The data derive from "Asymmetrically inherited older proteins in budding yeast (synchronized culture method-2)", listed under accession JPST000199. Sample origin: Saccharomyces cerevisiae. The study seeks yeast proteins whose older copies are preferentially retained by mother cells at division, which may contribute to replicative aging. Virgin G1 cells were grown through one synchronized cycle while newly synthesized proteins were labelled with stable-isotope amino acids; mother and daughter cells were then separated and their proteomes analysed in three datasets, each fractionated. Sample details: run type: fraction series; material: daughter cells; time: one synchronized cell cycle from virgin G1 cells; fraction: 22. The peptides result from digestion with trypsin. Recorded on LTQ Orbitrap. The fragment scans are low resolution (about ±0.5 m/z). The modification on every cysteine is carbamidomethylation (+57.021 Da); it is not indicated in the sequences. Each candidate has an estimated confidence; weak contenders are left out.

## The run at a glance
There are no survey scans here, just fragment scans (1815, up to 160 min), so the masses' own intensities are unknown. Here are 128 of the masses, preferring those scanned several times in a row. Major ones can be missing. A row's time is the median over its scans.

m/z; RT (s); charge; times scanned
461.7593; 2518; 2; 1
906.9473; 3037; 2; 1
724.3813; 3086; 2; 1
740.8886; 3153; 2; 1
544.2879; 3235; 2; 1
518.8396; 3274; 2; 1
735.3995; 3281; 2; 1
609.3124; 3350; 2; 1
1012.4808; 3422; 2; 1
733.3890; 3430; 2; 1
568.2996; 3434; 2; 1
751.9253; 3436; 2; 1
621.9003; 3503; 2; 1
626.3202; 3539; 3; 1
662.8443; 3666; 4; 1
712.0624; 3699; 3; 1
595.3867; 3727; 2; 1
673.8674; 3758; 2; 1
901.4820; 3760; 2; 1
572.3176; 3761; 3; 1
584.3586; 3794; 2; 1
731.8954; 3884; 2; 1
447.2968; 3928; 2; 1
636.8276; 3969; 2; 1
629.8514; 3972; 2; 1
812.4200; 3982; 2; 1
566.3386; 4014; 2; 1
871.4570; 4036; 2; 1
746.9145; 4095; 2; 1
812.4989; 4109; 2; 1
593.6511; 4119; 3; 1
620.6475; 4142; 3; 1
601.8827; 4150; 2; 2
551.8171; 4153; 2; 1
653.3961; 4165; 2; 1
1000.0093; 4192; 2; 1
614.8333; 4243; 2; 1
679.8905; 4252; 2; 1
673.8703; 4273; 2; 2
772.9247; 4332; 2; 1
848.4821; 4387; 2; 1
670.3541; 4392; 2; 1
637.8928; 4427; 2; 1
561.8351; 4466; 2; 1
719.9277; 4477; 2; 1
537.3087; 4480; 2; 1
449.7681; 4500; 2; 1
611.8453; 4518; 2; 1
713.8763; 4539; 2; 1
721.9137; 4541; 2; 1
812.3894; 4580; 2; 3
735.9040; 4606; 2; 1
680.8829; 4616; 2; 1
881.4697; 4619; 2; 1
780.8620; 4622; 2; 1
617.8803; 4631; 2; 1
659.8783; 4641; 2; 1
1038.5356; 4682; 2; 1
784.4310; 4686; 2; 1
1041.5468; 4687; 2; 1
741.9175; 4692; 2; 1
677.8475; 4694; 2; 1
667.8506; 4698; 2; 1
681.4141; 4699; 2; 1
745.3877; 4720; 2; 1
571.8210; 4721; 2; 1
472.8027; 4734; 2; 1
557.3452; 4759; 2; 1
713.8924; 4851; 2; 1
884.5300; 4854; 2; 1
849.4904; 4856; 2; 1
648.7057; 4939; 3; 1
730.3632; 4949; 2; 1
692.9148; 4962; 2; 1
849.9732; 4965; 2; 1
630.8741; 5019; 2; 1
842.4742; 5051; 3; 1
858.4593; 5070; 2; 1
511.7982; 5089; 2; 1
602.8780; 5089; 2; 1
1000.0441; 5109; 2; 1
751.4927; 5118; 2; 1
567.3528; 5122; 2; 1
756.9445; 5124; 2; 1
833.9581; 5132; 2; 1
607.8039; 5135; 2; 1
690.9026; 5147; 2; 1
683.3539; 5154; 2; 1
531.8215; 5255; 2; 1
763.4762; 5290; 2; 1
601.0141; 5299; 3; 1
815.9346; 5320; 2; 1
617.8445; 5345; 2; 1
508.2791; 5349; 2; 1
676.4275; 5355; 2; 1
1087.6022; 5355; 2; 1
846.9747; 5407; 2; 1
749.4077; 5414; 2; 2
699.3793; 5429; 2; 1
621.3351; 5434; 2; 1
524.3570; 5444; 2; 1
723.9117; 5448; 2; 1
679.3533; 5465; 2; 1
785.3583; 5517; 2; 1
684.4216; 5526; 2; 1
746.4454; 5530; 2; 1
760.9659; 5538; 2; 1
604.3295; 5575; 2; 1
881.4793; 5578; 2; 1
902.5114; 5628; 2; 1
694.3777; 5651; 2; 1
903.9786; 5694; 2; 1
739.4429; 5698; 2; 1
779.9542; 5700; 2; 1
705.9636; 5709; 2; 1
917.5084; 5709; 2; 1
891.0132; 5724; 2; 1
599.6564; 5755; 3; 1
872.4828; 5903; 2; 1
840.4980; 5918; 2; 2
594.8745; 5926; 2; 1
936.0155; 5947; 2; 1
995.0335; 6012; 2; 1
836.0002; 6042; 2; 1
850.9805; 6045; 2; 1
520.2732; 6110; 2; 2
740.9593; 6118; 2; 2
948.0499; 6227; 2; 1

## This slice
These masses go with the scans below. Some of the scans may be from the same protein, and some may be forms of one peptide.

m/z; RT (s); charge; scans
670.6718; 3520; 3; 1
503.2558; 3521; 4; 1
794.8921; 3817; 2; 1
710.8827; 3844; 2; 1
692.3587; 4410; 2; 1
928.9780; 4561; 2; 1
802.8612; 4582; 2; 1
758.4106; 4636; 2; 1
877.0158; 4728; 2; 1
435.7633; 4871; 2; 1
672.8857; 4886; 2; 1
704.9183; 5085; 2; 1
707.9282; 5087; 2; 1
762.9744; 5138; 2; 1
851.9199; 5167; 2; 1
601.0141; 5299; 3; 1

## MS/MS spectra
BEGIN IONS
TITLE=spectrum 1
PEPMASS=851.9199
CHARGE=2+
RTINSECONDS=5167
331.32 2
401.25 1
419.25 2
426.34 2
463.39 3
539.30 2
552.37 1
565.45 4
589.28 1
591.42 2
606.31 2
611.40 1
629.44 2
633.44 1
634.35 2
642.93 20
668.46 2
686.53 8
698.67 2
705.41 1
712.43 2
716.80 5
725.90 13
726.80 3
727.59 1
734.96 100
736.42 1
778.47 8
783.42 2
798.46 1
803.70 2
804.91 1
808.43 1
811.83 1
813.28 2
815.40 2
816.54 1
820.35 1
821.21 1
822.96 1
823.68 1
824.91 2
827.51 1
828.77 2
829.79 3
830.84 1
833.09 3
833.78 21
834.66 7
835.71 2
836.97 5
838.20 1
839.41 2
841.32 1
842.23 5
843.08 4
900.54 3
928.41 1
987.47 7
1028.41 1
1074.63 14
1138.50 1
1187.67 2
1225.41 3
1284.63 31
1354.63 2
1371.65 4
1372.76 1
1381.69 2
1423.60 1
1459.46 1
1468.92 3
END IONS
Annotation: 331.32 y3; 565.45 y5; 642.93 y12(2+); 686.53 y13(2+); 725.90 y14-H2O(2+); 734.96 y14(2+); 778.47 y15(2+); 813.28 y7; 900.54 y8; 987.47 y9; 1074.63 y10; 1187.67 y11; 1284.63 y12; 1371.65 y13; 1468.92 y14
Best match: FSPSPISSSTFSFSPK (99%)

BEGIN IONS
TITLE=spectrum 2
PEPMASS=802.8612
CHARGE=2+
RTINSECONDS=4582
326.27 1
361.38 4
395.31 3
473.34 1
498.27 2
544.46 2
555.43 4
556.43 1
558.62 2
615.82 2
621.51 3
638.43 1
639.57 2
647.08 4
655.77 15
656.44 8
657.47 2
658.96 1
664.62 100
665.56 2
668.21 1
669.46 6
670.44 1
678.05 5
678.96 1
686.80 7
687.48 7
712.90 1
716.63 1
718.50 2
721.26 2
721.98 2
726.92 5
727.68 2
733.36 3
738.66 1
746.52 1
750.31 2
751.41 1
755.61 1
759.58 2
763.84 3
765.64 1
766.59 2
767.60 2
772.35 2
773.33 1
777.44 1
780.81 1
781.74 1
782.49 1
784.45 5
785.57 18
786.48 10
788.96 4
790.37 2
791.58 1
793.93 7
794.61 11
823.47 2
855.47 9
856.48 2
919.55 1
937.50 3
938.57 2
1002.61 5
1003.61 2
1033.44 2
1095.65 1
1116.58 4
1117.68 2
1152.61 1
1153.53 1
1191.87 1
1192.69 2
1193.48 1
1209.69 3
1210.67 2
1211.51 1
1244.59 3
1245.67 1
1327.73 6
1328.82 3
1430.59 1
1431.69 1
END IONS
Annotation: 361.38 y2; 555.43 y4; 556.43 y4 13C; 664.62 y10(2+); 669.46 y5; 670.44 y5 13C; 733.36 b6-NH3; 793.93 precursor-H2O(2+); 855.47 y6; 856.48 y6 13C; 1002.61 y7; 1003.61 y7 13C; 1116.58 y8; 1117.68 y8 13C; 1244.59 b10; 1245.67 b10 13C; 1327.73 y10; 1328.82 y10 13C
Best match: YNPNNFWNGHWR (99%)

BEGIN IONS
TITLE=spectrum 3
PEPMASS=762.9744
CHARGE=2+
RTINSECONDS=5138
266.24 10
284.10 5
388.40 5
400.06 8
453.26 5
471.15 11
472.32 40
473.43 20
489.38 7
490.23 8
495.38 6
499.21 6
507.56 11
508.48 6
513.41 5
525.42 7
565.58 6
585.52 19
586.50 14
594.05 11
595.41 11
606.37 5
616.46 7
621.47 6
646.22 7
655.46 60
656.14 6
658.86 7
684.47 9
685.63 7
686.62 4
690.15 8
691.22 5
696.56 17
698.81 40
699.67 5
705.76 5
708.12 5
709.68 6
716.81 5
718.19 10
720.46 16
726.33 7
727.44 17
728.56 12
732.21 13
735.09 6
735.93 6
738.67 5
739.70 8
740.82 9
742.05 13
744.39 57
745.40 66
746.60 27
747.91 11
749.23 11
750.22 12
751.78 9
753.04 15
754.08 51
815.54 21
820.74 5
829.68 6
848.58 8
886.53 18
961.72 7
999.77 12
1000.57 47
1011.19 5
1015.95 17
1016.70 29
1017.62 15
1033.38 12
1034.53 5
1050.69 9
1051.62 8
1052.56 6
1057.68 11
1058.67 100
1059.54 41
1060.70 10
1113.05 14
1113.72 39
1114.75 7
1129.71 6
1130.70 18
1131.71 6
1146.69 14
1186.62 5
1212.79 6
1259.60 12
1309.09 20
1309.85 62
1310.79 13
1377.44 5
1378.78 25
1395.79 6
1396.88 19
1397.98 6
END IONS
Annotation: 266.24 y2; 513.41 b5-H2O; 595.41 y5; 696.56 y6; 754.08 precursor-H2O(2+); 829.68 b8; 1000.57 b10-NH3; 1129.71 b11-NH3; 1146.69 b11; 1259.60 b12
Best match: K(+6)SPVINALTSEILK(+6) (98%)

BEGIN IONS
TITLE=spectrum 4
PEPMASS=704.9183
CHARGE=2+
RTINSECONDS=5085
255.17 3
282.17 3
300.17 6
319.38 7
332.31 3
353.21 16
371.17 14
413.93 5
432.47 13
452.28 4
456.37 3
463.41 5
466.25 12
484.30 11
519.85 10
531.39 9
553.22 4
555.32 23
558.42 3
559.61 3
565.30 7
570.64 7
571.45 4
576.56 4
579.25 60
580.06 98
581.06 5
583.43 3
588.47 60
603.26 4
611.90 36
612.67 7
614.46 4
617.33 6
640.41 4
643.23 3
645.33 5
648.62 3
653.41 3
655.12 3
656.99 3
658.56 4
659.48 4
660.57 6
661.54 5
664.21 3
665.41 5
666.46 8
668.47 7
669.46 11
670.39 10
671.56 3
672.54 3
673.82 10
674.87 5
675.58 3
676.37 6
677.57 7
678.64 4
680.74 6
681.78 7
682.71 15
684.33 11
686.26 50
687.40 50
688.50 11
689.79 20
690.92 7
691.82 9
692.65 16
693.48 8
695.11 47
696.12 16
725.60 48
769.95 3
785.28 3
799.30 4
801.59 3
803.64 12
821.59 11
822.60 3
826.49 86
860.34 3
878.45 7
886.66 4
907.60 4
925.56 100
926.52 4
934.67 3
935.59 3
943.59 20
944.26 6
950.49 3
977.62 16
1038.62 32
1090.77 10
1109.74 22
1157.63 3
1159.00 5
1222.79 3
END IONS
Annotation: 282.17 b3-H2O; 300.17 b3; 319.38 y3; 353.21 b4-H2O; 371.17 b4; 432.47 y4; 456.37 a5; 466.25 b5-H2O; 484.30 b5; 519.85 y10(2+); 531.39 y5; 555.32 y11(2+) or a6; 583.43 b6; 588.47 y6; 611.90 y12(2+); 666.46 b7-H2O; 684.33 b7; 725.60 y7; 803.64 b8-H2O; 821.59 b8; 822.60 b8 13C; 826.49 y8; 878.45 b9; 907.60 y9-H2O; 925.56 y9; 926.52 y9 13C; 977.62 b10; 1038.62 y10; 1090.77 b11; 1109.74 y11; 1222.79 y12
Best match: SVIAIVTHGVLSGR (99%)

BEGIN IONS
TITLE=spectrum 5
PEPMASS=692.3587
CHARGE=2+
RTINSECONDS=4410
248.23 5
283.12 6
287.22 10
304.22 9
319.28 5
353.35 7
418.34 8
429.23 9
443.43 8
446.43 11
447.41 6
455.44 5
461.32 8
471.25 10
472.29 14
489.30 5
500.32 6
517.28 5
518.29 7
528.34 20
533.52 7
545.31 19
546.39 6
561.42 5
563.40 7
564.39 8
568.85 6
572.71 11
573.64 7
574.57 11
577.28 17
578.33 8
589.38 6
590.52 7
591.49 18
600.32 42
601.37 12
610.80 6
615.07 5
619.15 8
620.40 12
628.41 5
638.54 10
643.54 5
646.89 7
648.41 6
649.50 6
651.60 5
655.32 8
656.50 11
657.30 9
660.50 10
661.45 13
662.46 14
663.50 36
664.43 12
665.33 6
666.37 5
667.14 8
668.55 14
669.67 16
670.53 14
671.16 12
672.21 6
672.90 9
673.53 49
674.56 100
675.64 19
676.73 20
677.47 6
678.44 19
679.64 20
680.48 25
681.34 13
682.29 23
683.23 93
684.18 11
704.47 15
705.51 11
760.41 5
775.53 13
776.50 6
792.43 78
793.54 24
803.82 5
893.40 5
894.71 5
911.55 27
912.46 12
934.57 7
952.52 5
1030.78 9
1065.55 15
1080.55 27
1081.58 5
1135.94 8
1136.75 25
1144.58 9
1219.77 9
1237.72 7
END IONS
Annotation: 248.23 y2; 287.22 b2-NH3; 304.22 b2; 319.28 y3; 561.42 a5; 589.38 b5; 662.46 y6-H2O; 663.50 y6-NH3; 664.43 y6-NH3 13C; 680.48 y6; 681.34 y6 13C; 683.23 precursor-H2O(2+); 704.47 b6; 934.57 b8-H2O; 952.52 b8; 1065.55 b9; 1080.55 y10; 1081.58 y10 13C; 1136.75 b10; 1219.77 b11-H2O or y11-NH3; 1237.72 b11
Best match: FRPGMDFTLATK (99%)

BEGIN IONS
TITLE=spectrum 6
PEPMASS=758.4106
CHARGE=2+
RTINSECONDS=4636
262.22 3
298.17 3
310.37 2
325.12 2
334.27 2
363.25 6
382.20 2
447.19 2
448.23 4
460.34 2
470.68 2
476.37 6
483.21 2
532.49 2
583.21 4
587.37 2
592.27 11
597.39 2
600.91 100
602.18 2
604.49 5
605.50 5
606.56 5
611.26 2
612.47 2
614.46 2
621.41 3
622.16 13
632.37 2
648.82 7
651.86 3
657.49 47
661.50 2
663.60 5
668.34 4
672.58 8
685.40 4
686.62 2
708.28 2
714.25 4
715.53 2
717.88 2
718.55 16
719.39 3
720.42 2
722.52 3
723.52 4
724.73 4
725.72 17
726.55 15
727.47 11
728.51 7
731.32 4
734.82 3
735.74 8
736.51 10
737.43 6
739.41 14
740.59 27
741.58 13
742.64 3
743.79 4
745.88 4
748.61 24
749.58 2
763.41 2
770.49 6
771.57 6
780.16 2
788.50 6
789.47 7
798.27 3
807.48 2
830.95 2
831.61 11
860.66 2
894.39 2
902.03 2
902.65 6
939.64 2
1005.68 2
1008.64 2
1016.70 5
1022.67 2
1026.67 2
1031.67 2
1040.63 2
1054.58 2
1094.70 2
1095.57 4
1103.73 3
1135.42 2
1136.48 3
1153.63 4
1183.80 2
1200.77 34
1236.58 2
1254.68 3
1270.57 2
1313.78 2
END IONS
Annotation: 262.22 y2; 363.25 y3; 476.37 y4; 597.39 b6-NH3; 600.91 y11(2+); 604.49 y5; 614.46 b6; 657.49 y12(2+); 685.40 b7; 718.55 y6; 719.39 y6 13C; 831.61 y7; 902.65 y8; 1016.70 y9; 1103.73 y10; 1183.80 y11-NH3; 1200.77 y11
Best match: TTLPSNALNQLTSR (99%)

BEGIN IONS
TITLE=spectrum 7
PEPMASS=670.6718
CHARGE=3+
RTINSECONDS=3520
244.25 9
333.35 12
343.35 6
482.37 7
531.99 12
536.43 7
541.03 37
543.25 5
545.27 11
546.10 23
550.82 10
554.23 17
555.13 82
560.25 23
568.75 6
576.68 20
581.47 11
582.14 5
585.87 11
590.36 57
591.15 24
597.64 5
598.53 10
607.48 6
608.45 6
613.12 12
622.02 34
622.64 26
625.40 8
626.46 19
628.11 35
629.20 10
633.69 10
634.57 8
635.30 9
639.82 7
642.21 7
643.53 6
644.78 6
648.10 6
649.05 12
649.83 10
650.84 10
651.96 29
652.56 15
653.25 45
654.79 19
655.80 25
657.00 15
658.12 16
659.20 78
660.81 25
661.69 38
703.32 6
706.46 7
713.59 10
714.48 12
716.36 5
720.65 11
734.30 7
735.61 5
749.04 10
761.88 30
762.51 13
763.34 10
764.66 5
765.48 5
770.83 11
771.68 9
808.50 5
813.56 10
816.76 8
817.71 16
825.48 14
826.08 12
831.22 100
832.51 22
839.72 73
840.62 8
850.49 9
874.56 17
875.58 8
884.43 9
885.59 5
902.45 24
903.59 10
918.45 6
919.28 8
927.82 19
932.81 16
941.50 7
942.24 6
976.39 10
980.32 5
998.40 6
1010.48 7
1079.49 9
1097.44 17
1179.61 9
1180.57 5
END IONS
Annotation: 333.35 y2; 482.37 b4; 555.13 b10(2+); 568.75 y9(2+); 581.47 b11-H2O(2+); 590.36 b11(2+); 622.02 b16(3+); 648.10 y11(2+); 720.65 b13(2+); 734.30 y5; 761.88 b14-H2O(2+); 770.83 b14(2+); 831.22 y6; 839.72 b15(2+); 874.56 b8; 875.58 b8 13C; 884.43 y7-H2O; 885.59 y7-H2O 13C; 902.45 y7; 903.59 y7 13C; 927.82 y16(2+); 932.81 b16(2+); 1179.61 b11; 1180.57 b11 13C
Best match: RPVEFSTGPHAPYTHWK (99%)

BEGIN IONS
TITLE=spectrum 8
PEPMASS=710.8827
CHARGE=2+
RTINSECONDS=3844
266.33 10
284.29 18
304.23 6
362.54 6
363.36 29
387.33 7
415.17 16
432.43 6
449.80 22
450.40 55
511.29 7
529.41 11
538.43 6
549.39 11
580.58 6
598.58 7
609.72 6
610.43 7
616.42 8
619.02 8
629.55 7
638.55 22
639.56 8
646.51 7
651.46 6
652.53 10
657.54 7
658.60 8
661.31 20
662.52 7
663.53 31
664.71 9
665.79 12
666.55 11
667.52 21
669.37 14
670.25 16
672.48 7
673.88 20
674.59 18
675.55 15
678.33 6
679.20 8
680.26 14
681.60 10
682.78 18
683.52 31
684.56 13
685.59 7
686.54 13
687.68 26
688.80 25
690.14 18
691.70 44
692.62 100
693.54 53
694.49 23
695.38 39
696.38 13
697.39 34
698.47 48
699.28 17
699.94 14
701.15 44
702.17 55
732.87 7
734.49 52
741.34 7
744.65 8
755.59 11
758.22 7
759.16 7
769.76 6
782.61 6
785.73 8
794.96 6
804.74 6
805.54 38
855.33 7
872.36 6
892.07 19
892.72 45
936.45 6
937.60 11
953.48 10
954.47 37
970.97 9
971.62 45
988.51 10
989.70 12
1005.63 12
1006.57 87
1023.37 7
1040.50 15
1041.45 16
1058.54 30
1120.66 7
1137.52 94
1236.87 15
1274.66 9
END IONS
Annotation: 266.33 y2; 284.29 b3; 363.36 y3; 387.33 a4; 415.17 b4; 432.43 y4-H2O; 450.40 y4; 511.29 b5-H2O; 529.41 b5; 549.39 y5; 616.42 b6; 619.02 y12(2+); 646.51 y6-NH3; 663.53 y6; 664.71 y6 13C; 667.52 y13(2+); 669.37 b7-H2O; 702.17 precursor-H2O(2+); 734.49 y7; 741.34 b8-NH3; 805.54 y8; 872.36 b9; 892.72 y9; 953.48 b10-H2O; 971.62 b10; 1006.57 y10; 1040.50 b11-H2O; 1058.54 b11; 1120.66 y11-NH3; 1137.52 y11; 1236.87 y12
Best match: SPVMNSAANVSPLK(+6) (99%)

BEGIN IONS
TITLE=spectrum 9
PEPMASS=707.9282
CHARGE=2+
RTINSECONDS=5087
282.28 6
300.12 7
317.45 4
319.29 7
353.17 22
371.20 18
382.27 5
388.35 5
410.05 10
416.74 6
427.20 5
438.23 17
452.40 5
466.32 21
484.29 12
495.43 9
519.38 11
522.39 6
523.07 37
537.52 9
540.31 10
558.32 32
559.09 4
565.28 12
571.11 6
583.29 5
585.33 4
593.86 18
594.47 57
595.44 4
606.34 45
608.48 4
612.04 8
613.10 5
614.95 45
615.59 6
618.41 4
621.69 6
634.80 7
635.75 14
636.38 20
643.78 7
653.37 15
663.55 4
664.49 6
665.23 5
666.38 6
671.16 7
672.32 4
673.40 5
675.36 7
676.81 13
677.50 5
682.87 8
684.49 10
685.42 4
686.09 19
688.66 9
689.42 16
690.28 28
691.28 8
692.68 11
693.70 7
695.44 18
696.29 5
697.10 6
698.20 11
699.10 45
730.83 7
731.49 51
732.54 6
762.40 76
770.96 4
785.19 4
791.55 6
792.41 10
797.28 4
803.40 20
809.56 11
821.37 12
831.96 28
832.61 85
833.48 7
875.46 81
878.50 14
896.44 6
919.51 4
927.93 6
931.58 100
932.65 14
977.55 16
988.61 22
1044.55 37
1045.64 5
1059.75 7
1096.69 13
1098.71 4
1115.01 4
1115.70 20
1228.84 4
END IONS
Relative to scan 4, the neutral mass is about 6.02 Da heavier. The peaks in common include scan 4's b3, b4, b5, b6, b7, b8, b9 and b10. Shifted by that mass: scan 4's y4 to 438.23, y5 to 537.52, y6 to 594.47, y7 to 731.49, y8 to 832.61.
Annotation: 282.28 b3-H2O; 300.12 b3; 353.17 b4-H2O; 371.20 b4; 438.23 y4; 466.32 b5-H2O or y9(2+); 484.29 b5; 519.38 y5-H2O; 523.07 y10(2+); 537.52 y5; 558.32 y11(2+); 565.28 b6-H2O; 583.29 b6; 594.47 y6; 595.44 y6 13C; 614.95 y12(2+); 666.38 b7-H2O; 684.49 b7; 685.42 b7 13C; 699.10 precursor-H2O(2+); 731.49 y7; 732.54 y7 13C; 803.40 b8-H2O; 821.37 b8; 832.61 y8; 833.48 y8 13C; 878.50 b9; 931.58 y9; 932.65 y9 13C; 977.55 b10; 1044.55 y10; 1045.64 y10 13C; 1098.71 y11-NH3; 1115.70 y11; 1228.84 y12
Best match: SVIAIVTHGVLSGR(+6) (99%)

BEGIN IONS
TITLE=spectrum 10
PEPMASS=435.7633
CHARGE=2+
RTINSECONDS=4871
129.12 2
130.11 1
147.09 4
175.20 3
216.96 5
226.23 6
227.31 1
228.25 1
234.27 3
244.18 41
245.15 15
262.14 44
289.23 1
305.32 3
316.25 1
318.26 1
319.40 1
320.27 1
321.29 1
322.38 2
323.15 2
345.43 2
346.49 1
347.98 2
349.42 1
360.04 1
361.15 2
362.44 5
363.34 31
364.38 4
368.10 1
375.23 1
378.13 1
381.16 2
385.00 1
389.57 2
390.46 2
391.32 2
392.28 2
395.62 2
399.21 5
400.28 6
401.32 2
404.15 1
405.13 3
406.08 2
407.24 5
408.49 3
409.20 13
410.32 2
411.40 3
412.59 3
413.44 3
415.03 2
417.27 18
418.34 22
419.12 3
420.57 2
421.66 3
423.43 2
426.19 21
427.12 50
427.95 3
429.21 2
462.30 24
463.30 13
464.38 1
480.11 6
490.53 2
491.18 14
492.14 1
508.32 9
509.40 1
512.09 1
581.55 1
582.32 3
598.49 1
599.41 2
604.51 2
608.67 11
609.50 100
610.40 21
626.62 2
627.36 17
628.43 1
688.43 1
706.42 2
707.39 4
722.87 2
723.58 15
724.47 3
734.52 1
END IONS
Annotation: 234.27 a2; 244.18 b2-H2O; 262.14 b2; 363.34 y3; 364.38 y3 13C; 391.32 b3-H2O; 409.20 b3; 410.32 b3 13C; 427.12 precursor-H2O(2+); 462.30 y4; 508.32 b4; 509.40 b4 13C; 609.50 y5; 610.40 y5 13C; 723.58 y6; 724.47 y6 13C
Best match: FNFVLPK(+6) (95%)

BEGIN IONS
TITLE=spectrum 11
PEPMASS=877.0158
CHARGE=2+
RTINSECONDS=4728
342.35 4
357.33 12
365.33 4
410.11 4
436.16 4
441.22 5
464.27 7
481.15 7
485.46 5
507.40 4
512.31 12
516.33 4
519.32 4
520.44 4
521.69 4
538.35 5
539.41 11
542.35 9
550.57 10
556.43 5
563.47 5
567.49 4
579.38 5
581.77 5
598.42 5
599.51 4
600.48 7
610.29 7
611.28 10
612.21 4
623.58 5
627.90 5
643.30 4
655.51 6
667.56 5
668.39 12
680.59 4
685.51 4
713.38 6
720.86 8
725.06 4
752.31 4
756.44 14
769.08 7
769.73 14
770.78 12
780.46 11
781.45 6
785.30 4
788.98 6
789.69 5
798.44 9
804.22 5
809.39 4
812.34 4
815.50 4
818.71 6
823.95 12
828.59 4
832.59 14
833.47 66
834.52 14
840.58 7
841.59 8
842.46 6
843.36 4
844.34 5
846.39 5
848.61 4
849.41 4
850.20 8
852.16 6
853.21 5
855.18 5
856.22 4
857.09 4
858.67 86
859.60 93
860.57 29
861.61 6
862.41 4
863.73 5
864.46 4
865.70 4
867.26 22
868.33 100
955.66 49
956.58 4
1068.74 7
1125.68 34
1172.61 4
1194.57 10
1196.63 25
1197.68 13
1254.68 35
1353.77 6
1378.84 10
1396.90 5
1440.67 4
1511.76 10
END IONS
Annotation: 357.33 y3; 481.15 b5-H2O; 485.46 y4; 542.35 y5; 610.29 b6-H2O; 611.28 b6-NH3; 612.21 b6-NH3 13C; 655.51 y6; 668.39 b7-NH3; 685.51 b7; 756.44 y15(2+); 769.73 y7; 780.46 b8-H2O; 798.44 b8; 955.66 y9; 1068.74 y10; 1125.68 y11; 1194.57 b12-NH3; 1254.68 y12; 1353.77 y13; 1378.84 b14-H2O; 1396.90 b14; 1511.76 y15
Best match: QIASVEGISVNLGKPIK (99%)

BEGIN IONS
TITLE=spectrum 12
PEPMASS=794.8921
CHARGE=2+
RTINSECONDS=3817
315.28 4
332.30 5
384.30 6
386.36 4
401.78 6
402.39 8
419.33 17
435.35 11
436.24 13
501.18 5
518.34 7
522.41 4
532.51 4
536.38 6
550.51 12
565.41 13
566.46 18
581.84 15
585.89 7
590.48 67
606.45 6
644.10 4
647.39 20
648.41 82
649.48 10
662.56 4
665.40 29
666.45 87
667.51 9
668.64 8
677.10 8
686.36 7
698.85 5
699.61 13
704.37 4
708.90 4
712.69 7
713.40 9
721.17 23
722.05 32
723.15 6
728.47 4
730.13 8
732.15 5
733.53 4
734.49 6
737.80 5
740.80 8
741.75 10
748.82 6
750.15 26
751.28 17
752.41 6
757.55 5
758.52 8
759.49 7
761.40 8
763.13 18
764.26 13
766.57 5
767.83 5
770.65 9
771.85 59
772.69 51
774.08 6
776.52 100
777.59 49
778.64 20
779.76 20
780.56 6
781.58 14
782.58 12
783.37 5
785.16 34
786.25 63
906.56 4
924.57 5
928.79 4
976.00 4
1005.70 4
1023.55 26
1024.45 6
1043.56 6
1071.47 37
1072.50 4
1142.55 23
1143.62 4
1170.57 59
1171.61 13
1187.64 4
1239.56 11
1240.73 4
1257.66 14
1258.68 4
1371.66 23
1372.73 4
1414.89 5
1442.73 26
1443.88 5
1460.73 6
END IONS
Annotation: 315.28 y3-NH3; 332.30 y3; 419.33 y4; 518.34 y5; 590.48 y11(2+); 647.39 y6-H2O; 665.40 y6; 734.49 y7-H2O; 786.25 precursor-H2O(2+); 924.57 b8; 1023.55 y10; 1024.45 y10 13C; 1043.56 a9; 1071.47 b9; 1072.50 b9 13C; 1142.55 a10; 1170.57 b10; 1171.61 b10 13C; 1239.56 b11-H2O; 1257.66 b11; 1258.68 b11 13C; 1371.66 b12; 1372.73 b12 13C; 1442.73 b13; 1443.88 b13 13C
Best match: FFDRPSSSFVSNAK (99%)

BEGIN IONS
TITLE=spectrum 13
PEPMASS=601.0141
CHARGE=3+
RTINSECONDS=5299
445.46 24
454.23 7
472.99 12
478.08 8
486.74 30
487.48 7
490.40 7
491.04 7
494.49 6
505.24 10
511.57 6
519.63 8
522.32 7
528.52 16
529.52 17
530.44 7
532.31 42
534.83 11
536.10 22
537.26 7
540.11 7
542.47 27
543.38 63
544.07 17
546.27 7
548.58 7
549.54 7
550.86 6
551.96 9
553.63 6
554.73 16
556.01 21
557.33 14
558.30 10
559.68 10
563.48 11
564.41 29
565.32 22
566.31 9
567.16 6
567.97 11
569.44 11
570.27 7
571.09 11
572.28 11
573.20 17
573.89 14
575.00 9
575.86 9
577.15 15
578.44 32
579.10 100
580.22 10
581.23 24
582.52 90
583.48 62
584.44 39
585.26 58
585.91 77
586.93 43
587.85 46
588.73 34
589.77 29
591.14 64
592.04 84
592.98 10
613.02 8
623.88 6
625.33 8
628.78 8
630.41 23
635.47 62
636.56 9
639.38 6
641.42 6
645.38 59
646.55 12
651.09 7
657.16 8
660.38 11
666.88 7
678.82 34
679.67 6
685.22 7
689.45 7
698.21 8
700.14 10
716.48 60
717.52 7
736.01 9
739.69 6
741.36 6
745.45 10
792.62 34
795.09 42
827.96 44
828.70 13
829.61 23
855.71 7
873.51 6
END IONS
Annotation: 445.46 y4; 486.74 b8(2+); 532.31 y5; 543.38 b9(2+); 579.10 b10(2+); 635.47 b11(2+); 645.38 y6; 646.55 y6 13C; 678.82 b12(2+); 716.48 y7; 717.52 y7 13C; 736.01 b13(2+); 792.62 b14(2+); 827.96 b15(2+); 829.61 y8; 873.51 b7
Best match: KKENELMVLALSNLAK (99%)

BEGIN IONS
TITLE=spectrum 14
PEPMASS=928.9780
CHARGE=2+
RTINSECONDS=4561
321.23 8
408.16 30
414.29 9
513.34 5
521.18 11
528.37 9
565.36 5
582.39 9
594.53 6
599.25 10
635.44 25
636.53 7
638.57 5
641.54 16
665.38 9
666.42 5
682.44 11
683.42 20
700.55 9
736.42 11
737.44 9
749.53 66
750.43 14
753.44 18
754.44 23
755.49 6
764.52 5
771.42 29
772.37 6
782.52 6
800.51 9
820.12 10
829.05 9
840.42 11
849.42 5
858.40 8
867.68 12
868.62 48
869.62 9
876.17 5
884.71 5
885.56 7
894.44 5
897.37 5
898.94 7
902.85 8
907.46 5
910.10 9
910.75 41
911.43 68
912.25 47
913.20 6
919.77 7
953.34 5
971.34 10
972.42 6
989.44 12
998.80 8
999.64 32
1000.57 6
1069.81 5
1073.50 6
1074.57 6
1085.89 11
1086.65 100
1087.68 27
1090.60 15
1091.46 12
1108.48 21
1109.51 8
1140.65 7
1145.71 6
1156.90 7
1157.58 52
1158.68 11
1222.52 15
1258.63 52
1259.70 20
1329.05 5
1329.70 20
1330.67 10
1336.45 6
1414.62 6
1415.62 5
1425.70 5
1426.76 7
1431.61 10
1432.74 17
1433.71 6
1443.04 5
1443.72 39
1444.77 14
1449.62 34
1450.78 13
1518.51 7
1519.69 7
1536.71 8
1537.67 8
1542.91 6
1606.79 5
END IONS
Annotation: 414.29 y4 or b4; 528.37 b5; 582.39 b6-NH3; 599.25 b6; 665.38 y13(2+); 682.44 b7-H2O; 683.42 b7-NH3; 753.44 b8-H2O; 754.44 b8-NH3; 771.42 b8; 772.37 b8 13C; 820.12 y16-H2O(2+); 829.05 y16(2+); 840.42 b9-H2O; 858.40 b9; 868.62 y8; 869.62 y8 13C; 989.44 b10; 999.64 y9; 1000.57 y9 13C; 1086.65 y10; 1087.68 y10 13C; 1140.65 y11-NH3; 1157.58 y11; 1158.68 y11 13C; 1258.63 y12; 1259.70 y12 13C; 1329.70 y13; 1330.67 b13; 1443.72 y14; 1444.77 y14 13C; 1542.91 y15
Best match: VTNVNATASMLNNISSSK(+6) (99%)

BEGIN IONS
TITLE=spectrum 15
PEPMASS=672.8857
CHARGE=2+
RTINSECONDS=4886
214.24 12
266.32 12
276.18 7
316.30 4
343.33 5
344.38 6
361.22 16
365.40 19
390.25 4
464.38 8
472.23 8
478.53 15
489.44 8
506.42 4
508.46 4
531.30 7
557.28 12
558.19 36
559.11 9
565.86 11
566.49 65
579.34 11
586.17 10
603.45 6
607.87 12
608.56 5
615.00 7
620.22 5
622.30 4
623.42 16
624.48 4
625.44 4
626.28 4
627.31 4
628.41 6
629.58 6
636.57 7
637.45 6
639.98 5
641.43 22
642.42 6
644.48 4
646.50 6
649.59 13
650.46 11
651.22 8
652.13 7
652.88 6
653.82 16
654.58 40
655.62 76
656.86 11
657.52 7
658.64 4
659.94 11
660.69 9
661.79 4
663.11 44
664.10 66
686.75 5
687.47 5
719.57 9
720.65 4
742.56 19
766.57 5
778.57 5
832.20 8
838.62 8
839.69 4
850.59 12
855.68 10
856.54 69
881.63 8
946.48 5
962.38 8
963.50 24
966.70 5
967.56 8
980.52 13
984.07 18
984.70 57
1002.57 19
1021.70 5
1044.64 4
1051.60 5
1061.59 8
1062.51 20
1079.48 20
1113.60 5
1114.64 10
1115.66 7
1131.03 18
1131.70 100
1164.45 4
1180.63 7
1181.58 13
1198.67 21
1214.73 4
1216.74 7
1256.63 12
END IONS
Annotation: 214.24 b2; 266.32 y2; 343.33 b3-H2O; 361.22 b3; 365.40 y3; 472.23 b4-NH3; 478.53 y4; 566.49 y9(2+); 603.45 b5; 623.42 y10(2+) or y5-H2O; 641.43 y5; 642.42 y5 13C; 664.10 precursor-H2O(2+); 742.56 y6; 856.54 y7; 963.50 b8-NH3; 966.70 y8-H2O; 967.56 y8-NH3; 980.52 b8; 984.70 y8; 1051.60 a9; 1061.59 b9-H2O; 1062.51 b9-NH3; 1079.48 b9; 1113.60 y9-H2O; 1114.64 y9-NH3; 1115.66 y9-NH3 13C; 1131.70 y9
Best match: VNFQNTYIVLK(+6) (99%)

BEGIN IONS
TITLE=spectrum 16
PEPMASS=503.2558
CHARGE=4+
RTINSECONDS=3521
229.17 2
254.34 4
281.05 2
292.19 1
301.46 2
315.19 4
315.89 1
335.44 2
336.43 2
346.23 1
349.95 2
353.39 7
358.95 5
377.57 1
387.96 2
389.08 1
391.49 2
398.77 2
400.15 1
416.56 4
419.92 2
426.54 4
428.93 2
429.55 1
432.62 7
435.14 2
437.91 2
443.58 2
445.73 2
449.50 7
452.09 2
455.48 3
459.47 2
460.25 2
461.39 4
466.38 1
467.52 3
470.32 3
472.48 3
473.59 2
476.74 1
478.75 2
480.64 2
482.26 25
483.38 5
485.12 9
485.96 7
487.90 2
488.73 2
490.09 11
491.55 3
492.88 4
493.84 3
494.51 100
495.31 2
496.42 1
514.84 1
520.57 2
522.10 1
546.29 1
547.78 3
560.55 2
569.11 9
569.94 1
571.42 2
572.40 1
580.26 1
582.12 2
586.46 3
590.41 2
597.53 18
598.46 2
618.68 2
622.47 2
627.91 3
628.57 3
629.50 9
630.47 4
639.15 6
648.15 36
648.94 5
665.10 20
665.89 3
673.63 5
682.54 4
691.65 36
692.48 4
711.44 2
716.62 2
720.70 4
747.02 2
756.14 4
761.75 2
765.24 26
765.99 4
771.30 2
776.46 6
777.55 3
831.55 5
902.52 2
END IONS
The same neutral mass as scan 7, at another charge and at about the same time. Recurring here: scan 7's b4, y6, y9(2+) and y11(2+).
Annotation: 254.34 b2; 353.39 b3; 470.32 y3; 482.26 b4; 483.38 b4 13C; 569.11 y9(2+); 571.42 y4; 597.53 y10(2+); 629.50 b5; 630.47 b5 13C; 648.15 y11(2+); 691.65 y12(2+); 765.24 y13(2+); 831.55 y6
Best match: RPVEFSTGPHAPYTHWK (99%)

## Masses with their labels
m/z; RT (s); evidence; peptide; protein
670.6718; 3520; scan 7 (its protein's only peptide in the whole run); RPVEFSTGPHAPYTHWK; HMT1 (rests on one peptide)
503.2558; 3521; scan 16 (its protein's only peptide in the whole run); RPVEFSTGPHAPYTHWK; HMT1 (rests on one peptide)
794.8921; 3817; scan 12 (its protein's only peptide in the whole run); FFDRPSSSFVSNAK; WHI2 (rests on one peptide)
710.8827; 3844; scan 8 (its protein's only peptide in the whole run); SPVMNSAANVSPLK(+6); STE20 (rests on one peptide)
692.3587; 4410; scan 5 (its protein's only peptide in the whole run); FRPGMDFTLATK; TPA1 (rests on one peptide)
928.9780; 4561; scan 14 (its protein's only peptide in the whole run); VTNVNATASMLNNISSSK(+6); TAF12 (rests on one peptide)
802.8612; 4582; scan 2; YNPNNFWNGHWR; CAP1
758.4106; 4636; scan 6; TTLPSNALNQLTSR; ILV2
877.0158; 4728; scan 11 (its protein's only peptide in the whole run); QIASVEGISVNLGKPIK; GGA1 (rests on one peptide)
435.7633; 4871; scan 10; FNFVLPK(+6); ILV2
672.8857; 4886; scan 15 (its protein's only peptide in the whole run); VNFQNTYIVLK(+6); TRM44 (rests on one peptide)
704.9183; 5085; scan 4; SVIAIVTHGVLSGR; PRS3
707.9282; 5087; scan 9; SVIAIVTHGVLSGR(+6); PRS3
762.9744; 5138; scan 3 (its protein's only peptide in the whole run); K(+6)SPVINALTSEILK(+6); PIM1 (rests on one peptide)
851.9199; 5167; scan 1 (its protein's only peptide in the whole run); FSPSPISSSTFSFSPK; STE5 (rests on one peptide)
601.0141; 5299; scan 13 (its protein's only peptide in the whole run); KKENELMVLALSNLAK; RRB1 (rests on one peptide)

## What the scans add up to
- Scans 6 and 10: 2 peptides of Acetolactate synthase catalytic subunit, mitochondrial (ILV2, P07342). These scans cover residues 131-137 and 266-279 of its 687 residues.